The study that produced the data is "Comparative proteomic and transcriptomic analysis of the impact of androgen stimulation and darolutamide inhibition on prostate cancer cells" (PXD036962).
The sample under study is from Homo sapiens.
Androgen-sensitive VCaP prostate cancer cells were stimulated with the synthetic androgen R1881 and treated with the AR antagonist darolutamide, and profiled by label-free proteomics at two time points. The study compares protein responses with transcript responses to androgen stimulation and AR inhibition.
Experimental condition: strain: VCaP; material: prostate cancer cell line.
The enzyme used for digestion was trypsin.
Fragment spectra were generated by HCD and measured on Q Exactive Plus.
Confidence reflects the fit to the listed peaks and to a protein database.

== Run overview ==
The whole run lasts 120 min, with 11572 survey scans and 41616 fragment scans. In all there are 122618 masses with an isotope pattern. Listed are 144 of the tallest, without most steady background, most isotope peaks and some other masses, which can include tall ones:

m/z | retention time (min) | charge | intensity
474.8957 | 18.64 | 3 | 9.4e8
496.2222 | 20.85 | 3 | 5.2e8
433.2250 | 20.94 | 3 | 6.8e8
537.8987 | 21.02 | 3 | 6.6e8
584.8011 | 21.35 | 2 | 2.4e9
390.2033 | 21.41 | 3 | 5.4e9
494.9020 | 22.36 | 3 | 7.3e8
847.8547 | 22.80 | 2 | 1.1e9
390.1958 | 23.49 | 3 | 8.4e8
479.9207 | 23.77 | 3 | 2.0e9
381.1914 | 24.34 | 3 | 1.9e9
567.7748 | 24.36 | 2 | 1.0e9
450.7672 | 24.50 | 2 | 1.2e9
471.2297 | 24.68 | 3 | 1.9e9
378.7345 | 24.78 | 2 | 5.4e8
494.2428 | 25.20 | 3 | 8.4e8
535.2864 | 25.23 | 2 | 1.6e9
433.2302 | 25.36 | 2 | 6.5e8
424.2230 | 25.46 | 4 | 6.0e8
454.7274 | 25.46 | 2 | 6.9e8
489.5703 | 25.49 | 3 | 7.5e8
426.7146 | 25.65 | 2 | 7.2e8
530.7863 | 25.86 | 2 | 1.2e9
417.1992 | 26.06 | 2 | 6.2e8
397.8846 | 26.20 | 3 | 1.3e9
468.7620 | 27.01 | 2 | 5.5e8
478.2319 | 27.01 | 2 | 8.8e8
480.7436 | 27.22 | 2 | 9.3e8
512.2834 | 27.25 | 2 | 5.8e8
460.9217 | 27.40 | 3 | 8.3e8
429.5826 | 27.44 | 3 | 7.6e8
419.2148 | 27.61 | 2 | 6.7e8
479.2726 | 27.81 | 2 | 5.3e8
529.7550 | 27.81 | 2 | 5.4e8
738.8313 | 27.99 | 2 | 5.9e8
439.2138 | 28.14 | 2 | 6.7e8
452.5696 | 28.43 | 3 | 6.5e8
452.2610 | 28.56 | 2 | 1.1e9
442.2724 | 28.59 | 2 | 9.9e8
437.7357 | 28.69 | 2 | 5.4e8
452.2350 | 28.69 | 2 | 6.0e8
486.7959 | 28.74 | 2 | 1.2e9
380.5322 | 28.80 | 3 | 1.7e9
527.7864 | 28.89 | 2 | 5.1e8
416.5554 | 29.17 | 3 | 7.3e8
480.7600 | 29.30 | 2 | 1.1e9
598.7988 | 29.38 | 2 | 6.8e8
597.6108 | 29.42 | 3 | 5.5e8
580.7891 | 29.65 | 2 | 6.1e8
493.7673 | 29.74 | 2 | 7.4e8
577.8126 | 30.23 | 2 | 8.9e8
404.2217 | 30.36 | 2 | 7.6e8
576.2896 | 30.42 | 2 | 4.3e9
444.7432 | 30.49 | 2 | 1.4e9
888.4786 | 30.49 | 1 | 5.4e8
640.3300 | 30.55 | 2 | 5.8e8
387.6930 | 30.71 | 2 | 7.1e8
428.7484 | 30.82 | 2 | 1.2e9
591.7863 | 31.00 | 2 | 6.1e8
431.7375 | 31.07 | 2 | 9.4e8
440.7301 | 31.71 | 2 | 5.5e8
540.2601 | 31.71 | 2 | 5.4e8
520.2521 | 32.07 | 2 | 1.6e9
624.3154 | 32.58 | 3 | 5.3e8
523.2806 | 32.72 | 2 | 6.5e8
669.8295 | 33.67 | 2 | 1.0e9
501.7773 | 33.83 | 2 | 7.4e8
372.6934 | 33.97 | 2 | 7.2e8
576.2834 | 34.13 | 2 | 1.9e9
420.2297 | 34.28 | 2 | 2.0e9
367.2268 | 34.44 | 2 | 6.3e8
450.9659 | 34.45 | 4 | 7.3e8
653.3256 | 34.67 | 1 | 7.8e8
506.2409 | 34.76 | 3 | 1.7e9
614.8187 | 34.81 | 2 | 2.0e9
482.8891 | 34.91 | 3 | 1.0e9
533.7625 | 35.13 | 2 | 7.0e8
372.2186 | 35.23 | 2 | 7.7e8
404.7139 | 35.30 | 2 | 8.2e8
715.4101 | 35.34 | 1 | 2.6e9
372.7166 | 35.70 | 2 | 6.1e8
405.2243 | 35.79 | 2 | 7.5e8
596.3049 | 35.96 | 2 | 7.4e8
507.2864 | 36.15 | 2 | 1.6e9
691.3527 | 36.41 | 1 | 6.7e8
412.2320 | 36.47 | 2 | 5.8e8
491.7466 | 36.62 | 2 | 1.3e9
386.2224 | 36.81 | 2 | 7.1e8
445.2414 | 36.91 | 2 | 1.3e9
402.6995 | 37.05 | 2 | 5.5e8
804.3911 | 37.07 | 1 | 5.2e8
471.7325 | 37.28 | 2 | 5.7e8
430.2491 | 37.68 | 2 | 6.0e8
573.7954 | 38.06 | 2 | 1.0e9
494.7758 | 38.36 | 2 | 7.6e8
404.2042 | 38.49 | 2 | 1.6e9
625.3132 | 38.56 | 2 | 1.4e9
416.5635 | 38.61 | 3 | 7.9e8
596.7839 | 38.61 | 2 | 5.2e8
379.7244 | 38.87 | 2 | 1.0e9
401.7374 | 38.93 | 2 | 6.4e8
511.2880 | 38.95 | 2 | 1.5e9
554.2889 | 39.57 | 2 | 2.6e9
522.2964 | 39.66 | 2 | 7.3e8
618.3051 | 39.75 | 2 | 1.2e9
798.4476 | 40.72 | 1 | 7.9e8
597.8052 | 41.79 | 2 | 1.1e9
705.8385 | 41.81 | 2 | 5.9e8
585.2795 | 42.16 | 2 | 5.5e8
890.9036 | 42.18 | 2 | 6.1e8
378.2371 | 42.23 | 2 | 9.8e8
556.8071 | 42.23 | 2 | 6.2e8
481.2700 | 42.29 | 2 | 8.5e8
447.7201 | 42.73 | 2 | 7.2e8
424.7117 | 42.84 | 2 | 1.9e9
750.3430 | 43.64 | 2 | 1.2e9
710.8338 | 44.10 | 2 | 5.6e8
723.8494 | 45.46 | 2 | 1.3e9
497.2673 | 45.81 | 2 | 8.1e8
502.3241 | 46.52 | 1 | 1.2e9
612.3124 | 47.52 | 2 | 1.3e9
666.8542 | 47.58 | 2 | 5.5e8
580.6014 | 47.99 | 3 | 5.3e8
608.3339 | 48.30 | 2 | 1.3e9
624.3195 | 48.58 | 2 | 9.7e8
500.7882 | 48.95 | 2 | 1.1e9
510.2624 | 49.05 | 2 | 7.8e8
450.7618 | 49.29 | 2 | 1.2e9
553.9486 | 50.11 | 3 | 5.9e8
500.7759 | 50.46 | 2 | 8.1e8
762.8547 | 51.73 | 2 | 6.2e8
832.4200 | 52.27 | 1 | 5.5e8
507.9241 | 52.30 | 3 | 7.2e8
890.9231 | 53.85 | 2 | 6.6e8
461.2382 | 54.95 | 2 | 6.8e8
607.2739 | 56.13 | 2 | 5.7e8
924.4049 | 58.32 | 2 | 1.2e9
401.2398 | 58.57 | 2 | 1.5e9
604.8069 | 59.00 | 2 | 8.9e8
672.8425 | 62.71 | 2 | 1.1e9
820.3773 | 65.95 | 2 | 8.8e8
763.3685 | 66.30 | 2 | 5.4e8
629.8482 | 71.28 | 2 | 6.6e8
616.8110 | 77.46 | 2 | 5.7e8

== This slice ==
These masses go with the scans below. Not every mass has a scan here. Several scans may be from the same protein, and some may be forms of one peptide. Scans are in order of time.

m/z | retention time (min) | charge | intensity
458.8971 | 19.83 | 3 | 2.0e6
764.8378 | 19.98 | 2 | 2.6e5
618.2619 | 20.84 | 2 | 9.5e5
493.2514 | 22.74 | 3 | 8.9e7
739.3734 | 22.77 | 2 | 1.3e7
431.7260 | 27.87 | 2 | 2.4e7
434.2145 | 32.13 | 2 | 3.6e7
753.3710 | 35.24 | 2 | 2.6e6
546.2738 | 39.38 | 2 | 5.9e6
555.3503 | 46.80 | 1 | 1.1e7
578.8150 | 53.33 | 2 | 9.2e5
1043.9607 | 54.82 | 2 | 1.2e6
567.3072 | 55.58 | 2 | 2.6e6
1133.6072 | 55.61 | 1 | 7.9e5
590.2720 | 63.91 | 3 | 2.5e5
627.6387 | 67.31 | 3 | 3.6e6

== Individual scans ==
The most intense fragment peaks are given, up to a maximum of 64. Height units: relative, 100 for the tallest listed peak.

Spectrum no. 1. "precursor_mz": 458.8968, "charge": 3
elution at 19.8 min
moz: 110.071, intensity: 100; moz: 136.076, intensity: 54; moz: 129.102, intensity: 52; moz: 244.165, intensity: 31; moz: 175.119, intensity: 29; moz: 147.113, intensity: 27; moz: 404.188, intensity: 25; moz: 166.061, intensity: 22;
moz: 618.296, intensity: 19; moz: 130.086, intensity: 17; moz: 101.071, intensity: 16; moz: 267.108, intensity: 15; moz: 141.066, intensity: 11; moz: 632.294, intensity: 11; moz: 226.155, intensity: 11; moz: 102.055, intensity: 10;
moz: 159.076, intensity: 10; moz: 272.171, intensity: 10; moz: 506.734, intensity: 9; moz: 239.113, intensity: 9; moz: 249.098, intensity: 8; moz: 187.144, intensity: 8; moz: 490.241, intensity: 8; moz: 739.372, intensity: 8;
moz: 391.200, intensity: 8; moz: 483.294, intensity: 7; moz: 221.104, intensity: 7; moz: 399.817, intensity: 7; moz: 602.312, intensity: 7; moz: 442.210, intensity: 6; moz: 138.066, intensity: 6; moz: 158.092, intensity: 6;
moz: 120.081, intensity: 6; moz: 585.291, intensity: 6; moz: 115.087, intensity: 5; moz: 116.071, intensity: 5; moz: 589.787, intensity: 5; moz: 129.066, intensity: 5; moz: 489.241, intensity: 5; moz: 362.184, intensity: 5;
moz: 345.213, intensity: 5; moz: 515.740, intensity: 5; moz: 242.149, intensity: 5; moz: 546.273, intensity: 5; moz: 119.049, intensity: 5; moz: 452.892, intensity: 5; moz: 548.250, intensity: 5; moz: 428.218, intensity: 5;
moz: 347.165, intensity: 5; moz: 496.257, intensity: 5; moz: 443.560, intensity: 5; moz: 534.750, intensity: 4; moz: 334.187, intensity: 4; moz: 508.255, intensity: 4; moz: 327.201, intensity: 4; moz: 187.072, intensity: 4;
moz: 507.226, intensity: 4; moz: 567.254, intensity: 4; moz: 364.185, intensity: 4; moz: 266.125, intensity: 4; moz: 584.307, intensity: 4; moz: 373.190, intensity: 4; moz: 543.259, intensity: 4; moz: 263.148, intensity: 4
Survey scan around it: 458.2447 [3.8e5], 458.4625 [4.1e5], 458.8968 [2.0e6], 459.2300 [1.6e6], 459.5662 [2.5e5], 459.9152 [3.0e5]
Peptide call: [+27.9949]-HTLQQHQETPK (high)
Source protein: FMR1-interacting protein NUFIP2 (NUFIP2, Q7Z417)
Ions assigned:
- imm. Q, 101.071
- imm. E, 102.055
- imm. H, 110.071
- y1-H2O, 129.102
- y1-NH3, 130.086
- a1, 138.066
- y1, 147.113
- b1, 166.061
- y2-H2O, 226.155
- a2, 239.113
- int LQ, 242.149
- y2, 244.165
- b2-H2O, 249.098
- int QH, 266.125
- b2, 267.108
- y3-H2O, 327.201
- y3, 345.213
- b3-H2O, 362.184
- b7-H2O 2+, 442.210
- p-H2O 3+, 452.892
- y8-H2O 2+, 489.241
- b4-H2O, 490.241
- b8-H2O 2+, 506.734
- b8-NH3 2+, 507.226
- b4, 508.255
- b8 2+, 515.740
- y9-NH3 2+, 546.273
- y5-H2O, 584.307
- y5-NH3, 585.291
- y5, 602.312
- b5-H2O, 618.296
- y6, 739.372

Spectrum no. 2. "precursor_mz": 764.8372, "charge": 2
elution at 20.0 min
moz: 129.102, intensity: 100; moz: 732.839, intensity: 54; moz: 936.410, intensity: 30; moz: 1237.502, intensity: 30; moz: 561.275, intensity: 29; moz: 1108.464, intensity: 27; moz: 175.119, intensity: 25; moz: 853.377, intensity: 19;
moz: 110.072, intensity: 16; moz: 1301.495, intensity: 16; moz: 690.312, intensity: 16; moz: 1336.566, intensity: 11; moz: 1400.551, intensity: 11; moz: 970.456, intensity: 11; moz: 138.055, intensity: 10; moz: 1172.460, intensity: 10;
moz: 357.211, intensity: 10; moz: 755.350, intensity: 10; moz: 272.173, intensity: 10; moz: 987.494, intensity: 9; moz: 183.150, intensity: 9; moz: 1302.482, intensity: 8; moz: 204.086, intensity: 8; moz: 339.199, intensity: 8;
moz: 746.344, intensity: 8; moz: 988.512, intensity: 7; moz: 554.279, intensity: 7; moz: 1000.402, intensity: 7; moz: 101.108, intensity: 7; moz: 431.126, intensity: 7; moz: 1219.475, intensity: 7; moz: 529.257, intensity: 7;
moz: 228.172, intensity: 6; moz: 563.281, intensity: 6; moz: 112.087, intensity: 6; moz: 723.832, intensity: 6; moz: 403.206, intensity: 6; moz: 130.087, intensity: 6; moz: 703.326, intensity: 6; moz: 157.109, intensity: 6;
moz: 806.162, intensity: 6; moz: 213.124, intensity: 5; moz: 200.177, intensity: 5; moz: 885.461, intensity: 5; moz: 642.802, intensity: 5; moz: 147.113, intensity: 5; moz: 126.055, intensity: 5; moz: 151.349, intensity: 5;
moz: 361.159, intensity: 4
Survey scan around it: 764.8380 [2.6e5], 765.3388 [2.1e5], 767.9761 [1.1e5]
Peptide call: KVEGDM[+15.9949]YESANNR (very high)
Source protein: Histone acetyltransferase p300 (EP300, Q09472)
Ions assigned:
- a1, 101.108
- imm. R-NH3, 112.087
- y1-H2O, 157.109
- y1, 175.119
- a2, 200.177
- b2, 228.172
- b3-H2O, 339.199
- b3, 357.211
- y3, 403.206
- b5, 529.257
- y5, 561.275
- y6, 690.312
- p-CH4SO 2+, 732.839
- y7, 853.377
- y8-CH4SO, 936.410
- y8, 1000.402
- b10-H2O, 1108.464
- y10, 1172.460
- y11-CH4SO, 1237.502
- y11, 1301.495
- b12-H2O, 1336.566
- y12, 1400.551

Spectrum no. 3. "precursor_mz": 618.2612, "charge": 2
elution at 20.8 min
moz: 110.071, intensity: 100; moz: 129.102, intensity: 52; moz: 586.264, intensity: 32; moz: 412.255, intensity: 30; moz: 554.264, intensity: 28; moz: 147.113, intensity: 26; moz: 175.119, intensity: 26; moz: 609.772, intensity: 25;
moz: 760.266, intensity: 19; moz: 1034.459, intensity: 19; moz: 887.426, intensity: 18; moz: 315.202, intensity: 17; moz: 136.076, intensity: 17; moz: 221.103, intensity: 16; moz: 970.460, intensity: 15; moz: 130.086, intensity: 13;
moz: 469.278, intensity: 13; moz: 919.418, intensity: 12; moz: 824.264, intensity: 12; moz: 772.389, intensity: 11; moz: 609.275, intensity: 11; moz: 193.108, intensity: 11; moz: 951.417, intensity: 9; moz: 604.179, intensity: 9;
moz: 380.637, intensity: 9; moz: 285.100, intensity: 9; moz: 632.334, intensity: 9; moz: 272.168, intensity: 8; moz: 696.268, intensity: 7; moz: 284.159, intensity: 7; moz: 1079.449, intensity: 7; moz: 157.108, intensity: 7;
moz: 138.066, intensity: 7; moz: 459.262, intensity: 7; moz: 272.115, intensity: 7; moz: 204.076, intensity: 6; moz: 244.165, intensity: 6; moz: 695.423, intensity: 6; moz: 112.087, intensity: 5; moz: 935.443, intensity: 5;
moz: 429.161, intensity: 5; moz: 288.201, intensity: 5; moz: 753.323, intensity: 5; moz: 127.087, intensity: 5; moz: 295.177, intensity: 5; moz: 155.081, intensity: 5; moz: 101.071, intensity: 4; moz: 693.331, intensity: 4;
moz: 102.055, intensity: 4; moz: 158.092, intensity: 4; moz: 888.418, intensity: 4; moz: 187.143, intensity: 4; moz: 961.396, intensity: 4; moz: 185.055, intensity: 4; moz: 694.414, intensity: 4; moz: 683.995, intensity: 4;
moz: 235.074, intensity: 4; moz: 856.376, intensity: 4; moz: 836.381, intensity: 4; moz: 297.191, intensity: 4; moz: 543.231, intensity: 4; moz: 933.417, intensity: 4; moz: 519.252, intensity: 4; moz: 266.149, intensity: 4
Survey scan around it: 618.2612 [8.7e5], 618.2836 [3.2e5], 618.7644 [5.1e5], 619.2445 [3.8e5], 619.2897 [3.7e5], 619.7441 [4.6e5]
Peptide call: HM[+15.9949]DGM[+15.9949]YGPPAK (very high)
Source protein: AT-rich interactive domain-containing protein 1B (ARID1B, Q8NFD5)
Ions assigned:
- imm. H, 110.071
- y1-H2O, 129.102
- y1-NH3, 130.086
- imm. Y, 136.076
- y1, 147.113
- b2-CH4SO, 221.103
- int PPA, 266.149
- b2, 285.100
- y3-H2O, 297.191
- y3, 315.202
- y4, 412.255
- y5, 469.278
- p-CH4SO 2+, 586.264
- b5, 604.179
- y6, 632.334
- b7-CH4SO, 760.266
- y8-CH4SO, 772.389
- b7, 824.264
- y8, 836.381
- y9-CH4SO, 887.426
- y9-H2O, 933.417
- y9, 951.417
- y10-CH4SO, 1034.459

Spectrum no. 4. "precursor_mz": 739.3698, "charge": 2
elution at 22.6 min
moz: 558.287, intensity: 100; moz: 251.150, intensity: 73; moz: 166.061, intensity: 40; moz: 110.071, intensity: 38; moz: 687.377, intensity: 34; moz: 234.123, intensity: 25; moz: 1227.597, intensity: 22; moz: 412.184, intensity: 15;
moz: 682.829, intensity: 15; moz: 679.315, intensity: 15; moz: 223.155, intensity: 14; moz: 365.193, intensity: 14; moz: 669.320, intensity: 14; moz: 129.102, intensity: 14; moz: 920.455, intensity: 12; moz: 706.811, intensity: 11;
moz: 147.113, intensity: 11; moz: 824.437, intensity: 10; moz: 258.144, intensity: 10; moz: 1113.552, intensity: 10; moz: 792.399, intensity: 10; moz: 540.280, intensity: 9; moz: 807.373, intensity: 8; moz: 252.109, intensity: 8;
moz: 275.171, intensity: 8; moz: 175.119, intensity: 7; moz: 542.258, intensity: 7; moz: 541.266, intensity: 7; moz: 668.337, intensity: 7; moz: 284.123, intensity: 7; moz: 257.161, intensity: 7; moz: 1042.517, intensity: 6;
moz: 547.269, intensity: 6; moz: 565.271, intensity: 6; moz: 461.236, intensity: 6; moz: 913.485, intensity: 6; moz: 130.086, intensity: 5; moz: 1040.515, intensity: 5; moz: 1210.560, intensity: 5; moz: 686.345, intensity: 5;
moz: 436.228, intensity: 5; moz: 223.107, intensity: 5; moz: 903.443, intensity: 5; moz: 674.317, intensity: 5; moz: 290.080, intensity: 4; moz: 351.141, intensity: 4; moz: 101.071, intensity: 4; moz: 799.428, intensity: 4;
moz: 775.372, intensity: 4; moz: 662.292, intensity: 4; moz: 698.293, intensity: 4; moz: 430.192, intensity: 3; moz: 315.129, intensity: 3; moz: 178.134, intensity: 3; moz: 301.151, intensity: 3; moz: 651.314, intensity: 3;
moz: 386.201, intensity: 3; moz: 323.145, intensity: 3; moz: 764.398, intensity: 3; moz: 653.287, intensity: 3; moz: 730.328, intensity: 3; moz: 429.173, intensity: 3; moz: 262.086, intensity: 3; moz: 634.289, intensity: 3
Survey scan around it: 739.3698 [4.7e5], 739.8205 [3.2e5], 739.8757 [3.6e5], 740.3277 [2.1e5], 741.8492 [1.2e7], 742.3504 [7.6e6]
Peptide call: IHNAENIQPGEQK (high)
Source protein: Eukaryotic translation initiation factor 4 gamma 1 (EIF4G1, Q04637)
Ions assigned:
- imm. Q, 101.071
- imm. H, 110.071
- y1-H2O, 129.102
- y1-NH3, 130.086
- y1, 147.113
- a2, 223.155
- b2, 251.150
- int HN, 252.109
- y2-H2O, 257.161
- y2-NH3, 258.144
- y2, 275.171
- int PGE, 284.123
- int NAE, 315.129
- int HNA, 323.145
- b3, 365.193
- y3-H2O, 386.201
- int QPGE, 412.184
- int NAEN, 429.173
- b4, 436.228
- y4, 461.236
- y5-H2O, 540.280
- y5-NH3, 541.266
- y5, 558.287
- b5, 565.271
- b6-NH3, 662.292
- y6-H2O, 668.337
- y6-NH3, 669.320
- y12-NH3 2+, 674.317
- b6, 679.315
- y12 2+, 682.829
- y6, 686.345
- b7-NH3, 775.372
- b7, 792.399
- y7, 799.428
- b8, 920.455
- y9, 1042.517
- y10, 1113.552
- y11-NH3, 1210.560
- y11, 1227.597

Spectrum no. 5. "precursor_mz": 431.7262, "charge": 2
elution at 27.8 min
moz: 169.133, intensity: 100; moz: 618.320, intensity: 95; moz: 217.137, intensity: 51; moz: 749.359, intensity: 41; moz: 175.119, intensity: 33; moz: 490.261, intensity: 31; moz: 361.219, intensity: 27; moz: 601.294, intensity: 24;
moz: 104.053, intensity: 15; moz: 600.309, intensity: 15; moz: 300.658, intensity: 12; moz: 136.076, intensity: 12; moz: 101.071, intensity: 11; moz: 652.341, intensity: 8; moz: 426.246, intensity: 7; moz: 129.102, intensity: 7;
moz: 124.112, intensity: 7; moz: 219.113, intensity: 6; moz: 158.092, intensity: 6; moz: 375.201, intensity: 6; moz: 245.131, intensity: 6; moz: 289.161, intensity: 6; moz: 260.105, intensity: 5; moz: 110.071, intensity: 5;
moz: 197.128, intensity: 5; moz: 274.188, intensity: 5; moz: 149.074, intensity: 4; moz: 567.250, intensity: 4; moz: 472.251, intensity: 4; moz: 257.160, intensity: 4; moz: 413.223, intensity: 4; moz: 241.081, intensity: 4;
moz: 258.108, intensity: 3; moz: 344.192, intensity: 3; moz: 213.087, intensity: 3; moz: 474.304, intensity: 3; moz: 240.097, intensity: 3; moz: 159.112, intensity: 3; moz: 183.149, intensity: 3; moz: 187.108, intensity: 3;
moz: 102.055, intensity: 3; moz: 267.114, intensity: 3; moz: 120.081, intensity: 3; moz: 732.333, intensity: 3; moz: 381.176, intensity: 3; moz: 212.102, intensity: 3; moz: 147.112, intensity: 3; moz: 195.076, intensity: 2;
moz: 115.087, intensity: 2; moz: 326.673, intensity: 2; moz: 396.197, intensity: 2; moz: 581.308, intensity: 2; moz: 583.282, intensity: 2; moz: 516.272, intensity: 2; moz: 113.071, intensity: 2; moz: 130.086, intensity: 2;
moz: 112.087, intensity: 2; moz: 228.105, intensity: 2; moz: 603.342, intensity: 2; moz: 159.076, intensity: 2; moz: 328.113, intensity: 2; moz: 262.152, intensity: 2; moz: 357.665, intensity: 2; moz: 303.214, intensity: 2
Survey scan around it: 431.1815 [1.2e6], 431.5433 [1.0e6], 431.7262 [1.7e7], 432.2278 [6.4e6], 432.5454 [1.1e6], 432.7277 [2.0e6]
Peptide call: LMQESVR (very high)
Source protein: DnaJ homolog subfamily C member 11 (DNAJC11, Q9NVH1)
Ions assigned:
- imm. Q, 101.071
- imm. E, 102.055
- imm. M, 104.053
- imm. R-NH3, 112.087
- y1-NH3, 158.092
- int SV-CO, 159.112
- y1, 175.119
- int SV, 187.108
- a2, 217.137
- int QE-H2O, 240.097
- b2, 245.131
- y2-NH3, 257.160
- int QE, 258.108
- int MQ, 260.105
- y2, 274.188
- y5-H2O 2+, 300.658
- y3-NH3, 344.192
- y3, 361.219
- y4-H2O, 472.251
- y4, 490.261
- y5-H2O, 600.309
- y5-NH3, 601.294
- y5, 618.320
- y6-NH3, 732.333
- y6, 749.359

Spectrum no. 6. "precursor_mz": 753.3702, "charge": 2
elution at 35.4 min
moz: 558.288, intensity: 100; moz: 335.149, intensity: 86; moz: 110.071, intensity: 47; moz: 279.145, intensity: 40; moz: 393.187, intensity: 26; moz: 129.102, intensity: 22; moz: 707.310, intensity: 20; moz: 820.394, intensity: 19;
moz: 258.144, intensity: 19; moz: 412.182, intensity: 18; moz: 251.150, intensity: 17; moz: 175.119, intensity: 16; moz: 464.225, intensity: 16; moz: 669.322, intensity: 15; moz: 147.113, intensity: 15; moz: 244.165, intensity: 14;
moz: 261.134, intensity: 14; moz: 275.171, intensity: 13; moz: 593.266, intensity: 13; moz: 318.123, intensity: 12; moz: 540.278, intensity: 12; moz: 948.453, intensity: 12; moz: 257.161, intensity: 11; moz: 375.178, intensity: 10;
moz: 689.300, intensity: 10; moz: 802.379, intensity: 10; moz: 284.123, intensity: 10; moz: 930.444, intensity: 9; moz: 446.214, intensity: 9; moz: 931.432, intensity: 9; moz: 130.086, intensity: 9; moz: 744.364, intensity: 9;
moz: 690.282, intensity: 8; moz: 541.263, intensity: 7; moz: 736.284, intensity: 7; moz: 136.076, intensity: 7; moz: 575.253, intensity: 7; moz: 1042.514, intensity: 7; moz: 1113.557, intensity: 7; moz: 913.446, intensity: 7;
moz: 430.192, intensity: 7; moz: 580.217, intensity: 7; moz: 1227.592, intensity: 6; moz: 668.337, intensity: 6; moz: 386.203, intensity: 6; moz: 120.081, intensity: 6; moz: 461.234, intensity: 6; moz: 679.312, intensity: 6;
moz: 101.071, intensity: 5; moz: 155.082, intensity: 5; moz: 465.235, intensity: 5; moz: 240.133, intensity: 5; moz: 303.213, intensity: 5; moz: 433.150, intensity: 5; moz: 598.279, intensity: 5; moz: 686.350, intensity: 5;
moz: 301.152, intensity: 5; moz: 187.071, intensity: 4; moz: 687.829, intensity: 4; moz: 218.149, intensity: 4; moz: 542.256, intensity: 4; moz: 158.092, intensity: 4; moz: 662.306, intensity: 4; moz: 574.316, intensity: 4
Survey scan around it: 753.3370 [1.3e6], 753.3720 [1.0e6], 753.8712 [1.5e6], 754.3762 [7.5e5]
Against scan 4, this peptide measures about 28.00 Da heavier. Recurring here: scan 4's y1, y2, y4, y5, y6, y9, y10 and y11. Shifted by that mass: scan 4's b2 to 279.145, b3 to 393.187, b4 to 464.225, b5 to 593.266, b6 to 707.310.
Peptide call: [+27.9949]-IHNAENIQPGEQK (high)
Source protein: Eukaryotic translation initiation factor 4 gamma 1 (EIF4G1, Q04637)
Ions assigned:
- imm. Q, 101.071
- imm. H, 110.071
- y1-H2O, 129.102
- y1-NH3, 130.086
- y1, 147.113
- int PG, 155.082
- int GE, 187.071
- a2, 251.150
- y2-H2O, 257.161
- y2-NH3, 258.144
- b2-H2O, 261.134
- y2, 275.171
- b2, 279.145
- int PGE, 284.123
- b3-H2O, 375.178
- y3-H2O, 386.203
- b3, 393.187
- int QPGE, 412.182
- b4-H2O, 446.214
- y4, 461.234
- b4, 464.225
- y5-H2O, 540.278
- y5-NH3, 541.263
- y5, 558.288
- b5-H2O, 575.253
- b5, 593.266
- y6-H2O, 668.337
- y6-NH3, 669.322
- a6, 679.312
- y6, 686.350
- b6-H2O, 689.300
- b6-NH3, 690.282
- b6, 707.310
- p-H2O 2+, 744.364
- b7-H2O, 802.379
- b7, 820.394
- b8-H2O, 930.444
- b8-NH3, 931.432
- b8, 948.453
- y9, 1042.514
- y10, 1113.557
- y11, 1227.592

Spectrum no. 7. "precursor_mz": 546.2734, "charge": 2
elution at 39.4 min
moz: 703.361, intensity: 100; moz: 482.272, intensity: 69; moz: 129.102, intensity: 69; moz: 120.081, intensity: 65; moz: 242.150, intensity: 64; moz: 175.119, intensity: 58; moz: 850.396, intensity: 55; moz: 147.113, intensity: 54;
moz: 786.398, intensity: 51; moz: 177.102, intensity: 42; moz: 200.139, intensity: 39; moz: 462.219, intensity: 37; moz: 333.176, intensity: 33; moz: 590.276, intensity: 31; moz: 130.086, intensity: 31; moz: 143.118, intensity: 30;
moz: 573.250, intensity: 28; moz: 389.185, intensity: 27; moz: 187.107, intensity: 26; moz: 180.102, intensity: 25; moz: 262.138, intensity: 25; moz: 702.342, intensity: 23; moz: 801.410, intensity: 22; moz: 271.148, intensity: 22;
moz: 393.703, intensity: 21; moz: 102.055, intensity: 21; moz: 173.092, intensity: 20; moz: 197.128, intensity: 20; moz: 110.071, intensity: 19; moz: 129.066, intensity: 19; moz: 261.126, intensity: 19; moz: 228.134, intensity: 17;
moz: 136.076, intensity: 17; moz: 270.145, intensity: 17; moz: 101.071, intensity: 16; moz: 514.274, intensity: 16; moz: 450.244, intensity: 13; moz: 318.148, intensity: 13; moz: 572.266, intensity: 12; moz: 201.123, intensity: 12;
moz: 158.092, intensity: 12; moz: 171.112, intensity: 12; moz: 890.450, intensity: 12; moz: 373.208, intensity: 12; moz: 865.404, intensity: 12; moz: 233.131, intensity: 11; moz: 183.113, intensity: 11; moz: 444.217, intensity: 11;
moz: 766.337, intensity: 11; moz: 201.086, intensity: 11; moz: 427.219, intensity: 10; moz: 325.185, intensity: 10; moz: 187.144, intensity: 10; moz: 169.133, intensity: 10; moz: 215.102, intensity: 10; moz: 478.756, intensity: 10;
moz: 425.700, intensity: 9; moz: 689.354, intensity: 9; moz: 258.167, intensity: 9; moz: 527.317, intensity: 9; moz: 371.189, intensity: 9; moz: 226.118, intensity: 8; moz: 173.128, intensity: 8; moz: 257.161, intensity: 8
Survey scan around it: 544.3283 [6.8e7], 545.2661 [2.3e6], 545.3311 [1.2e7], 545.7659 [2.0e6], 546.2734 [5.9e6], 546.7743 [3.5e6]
Peptide call: AGLM[+15.9949]LQEADK (very high)
Source protein: Plastin-1 (PLS1, Q14651)
Ions assigned:
- a2, 101.071
- imm. E, 102.055
- b2, 129.066
- y1-H2O, 129.102
- y1-NH3, 130.086
- y1, 147.113
- b3, 242.150
- y2, 262.138
- int GLM[+15.9949], 318.148
- b4-CH4SO, 325.185
- y3, 333.176
- int LQE, 371.189
- b4, 389.185
- y7-CH4SO 2+, 393.703
- y7 2+, 425.700
- y4, 462.219
- p-CH4SO 2+, 514.274
- y5-H2O, 572.266
- y5-NH3, 573.250
- y5, 590.276
- y6, 703.361
- y7-CH4SO, 786.398
- y7, 850.396

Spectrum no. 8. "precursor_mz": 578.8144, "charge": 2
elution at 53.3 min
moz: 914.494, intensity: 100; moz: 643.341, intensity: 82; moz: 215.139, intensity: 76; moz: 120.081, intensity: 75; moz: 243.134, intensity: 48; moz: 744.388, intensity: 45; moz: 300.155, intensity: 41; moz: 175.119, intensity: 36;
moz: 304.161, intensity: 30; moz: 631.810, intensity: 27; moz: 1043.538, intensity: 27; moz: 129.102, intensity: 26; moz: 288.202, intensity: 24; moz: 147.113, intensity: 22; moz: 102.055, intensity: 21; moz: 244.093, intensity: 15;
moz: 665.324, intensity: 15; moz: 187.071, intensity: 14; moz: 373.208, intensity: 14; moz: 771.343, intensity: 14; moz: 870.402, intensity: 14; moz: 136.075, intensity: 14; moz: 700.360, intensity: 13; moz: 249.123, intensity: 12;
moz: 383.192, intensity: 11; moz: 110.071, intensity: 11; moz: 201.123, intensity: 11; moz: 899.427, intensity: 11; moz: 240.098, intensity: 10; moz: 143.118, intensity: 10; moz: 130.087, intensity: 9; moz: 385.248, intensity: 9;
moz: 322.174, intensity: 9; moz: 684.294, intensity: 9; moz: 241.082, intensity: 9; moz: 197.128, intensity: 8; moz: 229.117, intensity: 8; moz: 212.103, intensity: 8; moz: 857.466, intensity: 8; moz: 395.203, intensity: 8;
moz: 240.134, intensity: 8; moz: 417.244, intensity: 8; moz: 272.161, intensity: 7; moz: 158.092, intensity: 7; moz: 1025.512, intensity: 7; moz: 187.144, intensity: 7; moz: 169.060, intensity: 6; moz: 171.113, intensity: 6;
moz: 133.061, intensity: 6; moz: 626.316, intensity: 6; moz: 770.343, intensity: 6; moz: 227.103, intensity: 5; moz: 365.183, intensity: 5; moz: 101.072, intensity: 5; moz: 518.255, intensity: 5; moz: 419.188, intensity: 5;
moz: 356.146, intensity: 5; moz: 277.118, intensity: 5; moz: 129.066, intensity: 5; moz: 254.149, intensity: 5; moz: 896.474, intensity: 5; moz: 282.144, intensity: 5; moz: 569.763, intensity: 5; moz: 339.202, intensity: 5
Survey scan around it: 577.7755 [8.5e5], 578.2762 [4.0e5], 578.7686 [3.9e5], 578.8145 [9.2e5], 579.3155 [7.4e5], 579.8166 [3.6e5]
Peptide call: IEGLTPEEIR (very high)
Source protein: Katanin p60 ATPase-containing subunit A1 (KATNA1, O75449)
Ions assigned:
- imm. E, 102.055
- int GL-CO, 143.118
- y1-NH3, 158.092
- int EG-H2O, 169.060
- int GL, 171.113
- y1, 175.119
- int EG, 187.071
- a2, 215.139
- int PE, 227.103
- b2, 243.134
- a3, 272.161
- b3-H2O, 282.144
- y2, 288.202
- b3, 300.155
- y5 2+, 322.174
- int PEE, 356.146
- y3, 417.244
- y5-NH3, 626.316
- y5, 643.341
- y6, 744.388
- y7, 857.466
- y8-H2O, 896.474
- y8, 914.494
- y9, 1043.538

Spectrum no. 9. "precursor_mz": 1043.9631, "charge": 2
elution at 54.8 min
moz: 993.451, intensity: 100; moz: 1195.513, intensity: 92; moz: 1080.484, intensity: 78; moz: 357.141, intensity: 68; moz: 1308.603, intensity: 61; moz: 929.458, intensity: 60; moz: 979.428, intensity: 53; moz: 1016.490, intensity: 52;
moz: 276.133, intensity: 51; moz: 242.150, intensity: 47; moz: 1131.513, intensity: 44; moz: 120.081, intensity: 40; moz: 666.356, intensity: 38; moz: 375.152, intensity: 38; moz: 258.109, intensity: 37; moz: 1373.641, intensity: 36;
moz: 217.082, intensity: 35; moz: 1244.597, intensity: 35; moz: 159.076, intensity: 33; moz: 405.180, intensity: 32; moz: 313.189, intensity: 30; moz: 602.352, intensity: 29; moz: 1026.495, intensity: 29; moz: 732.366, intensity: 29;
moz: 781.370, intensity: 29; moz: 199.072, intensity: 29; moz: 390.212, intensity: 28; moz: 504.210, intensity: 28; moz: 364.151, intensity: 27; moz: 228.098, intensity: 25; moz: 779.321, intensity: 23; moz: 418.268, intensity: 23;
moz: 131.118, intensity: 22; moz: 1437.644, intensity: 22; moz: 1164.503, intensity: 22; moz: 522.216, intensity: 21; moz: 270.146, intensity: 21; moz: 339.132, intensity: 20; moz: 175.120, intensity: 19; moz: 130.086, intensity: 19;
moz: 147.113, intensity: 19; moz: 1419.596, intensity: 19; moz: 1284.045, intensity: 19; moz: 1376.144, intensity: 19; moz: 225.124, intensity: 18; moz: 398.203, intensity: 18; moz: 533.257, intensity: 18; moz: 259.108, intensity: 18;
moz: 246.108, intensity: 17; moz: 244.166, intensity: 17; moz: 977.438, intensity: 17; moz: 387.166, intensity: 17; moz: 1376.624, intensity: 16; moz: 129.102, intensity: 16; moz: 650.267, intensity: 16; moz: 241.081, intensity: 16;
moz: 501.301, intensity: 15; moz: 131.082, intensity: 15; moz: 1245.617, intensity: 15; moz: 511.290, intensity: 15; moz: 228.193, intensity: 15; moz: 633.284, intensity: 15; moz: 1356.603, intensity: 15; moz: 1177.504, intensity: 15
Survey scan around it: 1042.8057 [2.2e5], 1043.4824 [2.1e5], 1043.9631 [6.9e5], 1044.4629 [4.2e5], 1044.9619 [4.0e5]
Peptide call: SASEFQELDSPDDTM[+15.9949]GTIK (very high)
Source protein: Mitogen-activated protein kinase kinase kinase kinase 2 (MAP4K2, Q12851)
Ions assigned:
- imm. F, 120.081
- y1-H2O, 129.102
- y1-NH3, 130.086
- a2, 131.082
- y1, 147.113
- b2, 159.076
- int SE-H2O, 199.072
- int SE, 217.082
- b3-H2O, 228.098
- b3, 246.108
- int QE, 258.109
- int FQ, 276.133
- b4-H2O, 357.141
- int SEF, 364.151
- b4, 375.152
- int EFQ-H2O, 387.166
- int EFQ, 405.180
- y4, 418.268
- y5-CH4SO, 501.301
- b5-H2O, 504.210
- b5, 522.216
- y6-CH4SO, 602.352
- b6, 650.267
- y6, 666.356
- b7, 779.321
- y7, 781.370
- y9-CH4SO, 929.458
- y9, 993.451
- y10-CH4SO, 1016.490
- y10, 1080.484
- y11-CH4SO, 1131.513
- y11-H2O, 1177.504
- y11, 1195.513
- y12-CH4SO, 1244.597
- y12, 1308.603
- y13-CH4SO, 1373.641
- y13, 1437.644

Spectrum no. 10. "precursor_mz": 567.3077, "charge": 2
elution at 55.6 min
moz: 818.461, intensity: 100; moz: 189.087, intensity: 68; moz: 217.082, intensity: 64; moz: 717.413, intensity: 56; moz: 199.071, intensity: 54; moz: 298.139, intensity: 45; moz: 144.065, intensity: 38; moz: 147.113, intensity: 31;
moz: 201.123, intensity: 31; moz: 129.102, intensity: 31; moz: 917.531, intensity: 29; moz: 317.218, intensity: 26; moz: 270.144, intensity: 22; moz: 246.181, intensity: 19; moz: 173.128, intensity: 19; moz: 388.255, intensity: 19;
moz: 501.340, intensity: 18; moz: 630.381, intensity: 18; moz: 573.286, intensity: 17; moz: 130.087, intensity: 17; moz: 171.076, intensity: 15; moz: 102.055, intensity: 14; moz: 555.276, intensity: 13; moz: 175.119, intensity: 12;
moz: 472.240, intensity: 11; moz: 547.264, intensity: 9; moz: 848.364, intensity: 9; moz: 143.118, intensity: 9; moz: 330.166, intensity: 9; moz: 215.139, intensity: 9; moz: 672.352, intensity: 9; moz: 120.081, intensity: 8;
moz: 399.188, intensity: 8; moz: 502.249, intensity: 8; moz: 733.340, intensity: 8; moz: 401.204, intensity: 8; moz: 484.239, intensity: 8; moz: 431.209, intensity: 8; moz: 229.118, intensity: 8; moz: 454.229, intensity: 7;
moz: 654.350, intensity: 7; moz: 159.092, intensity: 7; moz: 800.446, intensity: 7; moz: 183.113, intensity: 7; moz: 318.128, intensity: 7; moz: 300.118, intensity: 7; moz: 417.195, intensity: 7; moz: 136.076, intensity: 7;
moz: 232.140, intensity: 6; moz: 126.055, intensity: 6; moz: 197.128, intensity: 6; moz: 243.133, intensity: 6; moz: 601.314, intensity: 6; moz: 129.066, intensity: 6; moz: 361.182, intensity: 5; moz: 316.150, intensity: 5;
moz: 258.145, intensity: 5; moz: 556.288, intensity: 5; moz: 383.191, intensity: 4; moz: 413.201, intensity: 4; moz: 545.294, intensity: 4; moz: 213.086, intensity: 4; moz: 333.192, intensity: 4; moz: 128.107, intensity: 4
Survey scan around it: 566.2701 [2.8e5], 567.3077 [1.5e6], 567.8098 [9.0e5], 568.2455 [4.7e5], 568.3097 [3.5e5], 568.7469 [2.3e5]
Peptide call: DTVTSELAAVK (very high)
Source protein: Mitogen-activated protein kinase kinase kinase kinase 2 (MAP4K2, Q12851)
Ions assigned:
- imm. E, 102.055
- y1-H2O, 129.102
- y1-NH3, 130.087
- y1, 147.113
- int TV-CO, 173.128
- int TV-H2O, 183.113
- a2, 189.087
- b2-H2O, 199.071
- int TV, 201.123
- int EL-CO, 215.139
- b2, 217.082
- int EL, 243.133
- y2, 246.181
- b3-H2O, 298.139
- int TSE-H2O, 300.118
- b3, 316.150
- y3, 317.218
- int TSE, 318.128
- int SEL, 330.166
- y4, 388.255
- b4-H2O, 399.188
- int SELA, 401.204
- b4, 417.195
- y5, 501.340
- y6, 630.381
- y7, 717.413
- y8-H2O, 800.446
- y8, 818.461
- y9, 917.531
Another precursor seems to contribute: ASEDWWEGR, charge 2, m/z 568.24; its peaks: y1 175.119, y2 232.140, y3 361.182, y4 547.264, y5 733.340, y6 848.364

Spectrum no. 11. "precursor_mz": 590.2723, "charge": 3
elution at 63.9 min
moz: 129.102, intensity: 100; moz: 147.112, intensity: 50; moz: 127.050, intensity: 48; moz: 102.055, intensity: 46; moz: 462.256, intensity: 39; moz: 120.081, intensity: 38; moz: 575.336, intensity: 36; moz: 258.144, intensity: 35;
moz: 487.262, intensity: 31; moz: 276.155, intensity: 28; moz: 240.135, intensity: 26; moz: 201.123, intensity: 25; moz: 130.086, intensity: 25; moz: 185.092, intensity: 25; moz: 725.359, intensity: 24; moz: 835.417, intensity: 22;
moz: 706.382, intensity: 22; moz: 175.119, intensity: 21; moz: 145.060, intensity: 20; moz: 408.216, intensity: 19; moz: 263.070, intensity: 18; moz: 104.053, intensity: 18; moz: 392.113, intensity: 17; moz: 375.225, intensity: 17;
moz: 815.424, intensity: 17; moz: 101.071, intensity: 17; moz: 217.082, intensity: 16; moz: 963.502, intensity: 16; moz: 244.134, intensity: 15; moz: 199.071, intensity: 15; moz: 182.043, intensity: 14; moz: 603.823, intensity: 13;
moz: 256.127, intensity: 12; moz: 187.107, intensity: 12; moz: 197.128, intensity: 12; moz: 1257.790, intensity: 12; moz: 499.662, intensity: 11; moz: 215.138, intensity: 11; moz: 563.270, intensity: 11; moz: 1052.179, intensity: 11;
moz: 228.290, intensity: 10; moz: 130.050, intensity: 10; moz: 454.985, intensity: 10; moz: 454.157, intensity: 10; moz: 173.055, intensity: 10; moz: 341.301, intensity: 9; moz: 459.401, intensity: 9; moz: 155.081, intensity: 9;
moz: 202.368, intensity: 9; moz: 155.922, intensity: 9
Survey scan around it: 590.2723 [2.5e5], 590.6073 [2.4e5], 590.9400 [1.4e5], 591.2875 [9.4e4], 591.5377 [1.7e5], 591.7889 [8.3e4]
Peptide call: GDM[+15.9949]DELEKEMLSVEK (very high)
Source protein: Structural maintenance of chromosomes protein 1A (SMC1A, Q14683)
Ions assigned:
- imm. E, 102.055
- imm. M, 104.053
- y1-H2O, 129.102
- y1-NH3, 130.086
- a2, 145.060
- y1, 147.112
- b2, 173.055
- y2-H2O, 258.144
- y2, 276.155
- y3, 375.225
- int M[+15.9949]DE, 392.113
- y4, 462.256
- y5, 575.336
- y6, 706.382
- y12 2+, 725.359
- y7, 835.417
- y8, 963.502

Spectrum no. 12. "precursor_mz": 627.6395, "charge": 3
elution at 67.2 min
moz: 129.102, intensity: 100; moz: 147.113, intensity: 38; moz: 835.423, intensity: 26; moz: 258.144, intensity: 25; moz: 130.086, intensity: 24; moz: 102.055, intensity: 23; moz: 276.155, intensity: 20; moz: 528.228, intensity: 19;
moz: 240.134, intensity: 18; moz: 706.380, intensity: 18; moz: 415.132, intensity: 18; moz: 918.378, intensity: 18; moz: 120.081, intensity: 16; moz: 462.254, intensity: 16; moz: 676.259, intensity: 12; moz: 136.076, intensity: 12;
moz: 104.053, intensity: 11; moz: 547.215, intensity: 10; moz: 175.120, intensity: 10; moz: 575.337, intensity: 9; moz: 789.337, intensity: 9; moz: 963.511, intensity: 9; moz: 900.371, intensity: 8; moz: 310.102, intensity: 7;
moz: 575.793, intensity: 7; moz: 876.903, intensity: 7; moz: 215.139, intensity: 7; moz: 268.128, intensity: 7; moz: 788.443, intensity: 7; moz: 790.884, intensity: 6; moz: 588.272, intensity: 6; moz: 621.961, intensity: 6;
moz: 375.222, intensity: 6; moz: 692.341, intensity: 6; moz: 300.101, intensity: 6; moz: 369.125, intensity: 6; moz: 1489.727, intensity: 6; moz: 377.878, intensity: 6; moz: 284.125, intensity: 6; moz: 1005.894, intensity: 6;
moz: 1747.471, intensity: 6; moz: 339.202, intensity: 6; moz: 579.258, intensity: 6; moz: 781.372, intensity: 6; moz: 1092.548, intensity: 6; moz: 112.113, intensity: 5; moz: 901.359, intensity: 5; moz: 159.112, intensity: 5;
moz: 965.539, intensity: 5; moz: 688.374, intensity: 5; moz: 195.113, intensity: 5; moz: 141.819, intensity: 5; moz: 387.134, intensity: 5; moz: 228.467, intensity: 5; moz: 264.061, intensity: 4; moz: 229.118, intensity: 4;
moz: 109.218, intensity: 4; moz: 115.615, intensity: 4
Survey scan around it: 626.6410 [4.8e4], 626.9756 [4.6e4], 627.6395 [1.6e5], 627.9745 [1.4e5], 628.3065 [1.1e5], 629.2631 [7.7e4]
Against scan 11, the neutral mass is about 112.10 Da heavier. Shared peaks include that scan's y1, y2, y3, y4, y5, y6, y7 and y8.
Peptide call: KGDMDELEKEMLSVEK (very high)
Source protein: Structural maintenance of chromosomes protein 1A (SMC1A, Q14683)
Ions assigned:
- imm. E, 102.055
- imm. M, 104.053
- y1-H2O, 129.102
- y1-NH3, 130.086
- y1, 147.113
- int VE, 229.118
- y2-H2O, 258.144
- y2, 276.155
- b3-NH3, 284.125
- y3, 375.222
- y4, 462.254
- b5, 547.215
- y5, 575.337
- b10-H2O 2+, 579.258
- b10 2+, 588.272
- p-NH3 3+, 621.961
- b6, 676.259
- y6-H2O, 688.374
- y6, 706.380
- b7, 789.337
- y13 2+, 790.884
- y7, 835.423
- y15 2+, 876.903
- b8-H2O, 900.371
- b8-NH3, 901.359
- b8, 918.378
- y8, 963.511
- y9, 1092.548

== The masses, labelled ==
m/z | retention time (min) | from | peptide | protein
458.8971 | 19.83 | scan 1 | [+27.9949]-HTLQQHQETPK | NUFIP2
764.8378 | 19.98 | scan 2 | KVEGDM[+15.9949]YESANNR | EP300
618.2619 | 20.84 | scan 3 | HM[+15.9949]DGM[+15.9949]YGPPAK | ARID1B
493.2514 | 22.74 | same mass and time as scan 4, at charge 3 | IHNAENIQPGEQK | EIF4G1
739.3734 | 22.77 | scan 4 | IHNAENIQPGEQK | EIF4G1
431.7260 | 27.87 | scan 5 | LMQESVR | DNAJC11
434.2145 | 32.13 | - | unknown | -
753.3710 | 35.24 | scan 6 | [+27.9949]-IHNAENIQPGEQK | EIF4G1
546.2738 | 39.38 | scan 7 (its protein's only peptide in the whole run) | AGLM[+15.9949]LQEADK | PLS1 (rests on one peptide)
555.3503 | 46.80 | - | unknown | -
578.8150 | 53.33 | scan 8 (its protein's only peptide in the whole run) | IEGLTPEEIR | KATNA1 (rests on one peptide)
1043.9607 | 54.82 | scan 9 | SASEFQELDSPDDTM[+15.9949]GTIK | MAP4K2
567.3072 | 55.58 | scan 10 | DTVTSELAAVK | MAP4K2
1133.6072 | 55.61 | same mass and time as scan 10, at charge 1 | DTVTSELAAVK | MAP4K2
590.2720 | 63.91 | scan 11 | GDM[+15.9949]DELEKEMLSVEK | SMC1A
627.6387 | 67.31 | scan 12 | KGDMDELEKEMLSVEK | SMC1A

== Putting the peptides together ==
- Scans 9 and 10: 2 peptides of Mitogen-activated protein kinase kinase kinase kinase 2 (MAP4K2, Q12851). These scans cover residues 35-45 and 385-403 of its 820 residues.
- Scans 11 and 12: 2 peptides of Structural maintenance of chromosomes protein 1A (SMC1A, Q14683). These scans cover residues 330-345 of its 1233 residues.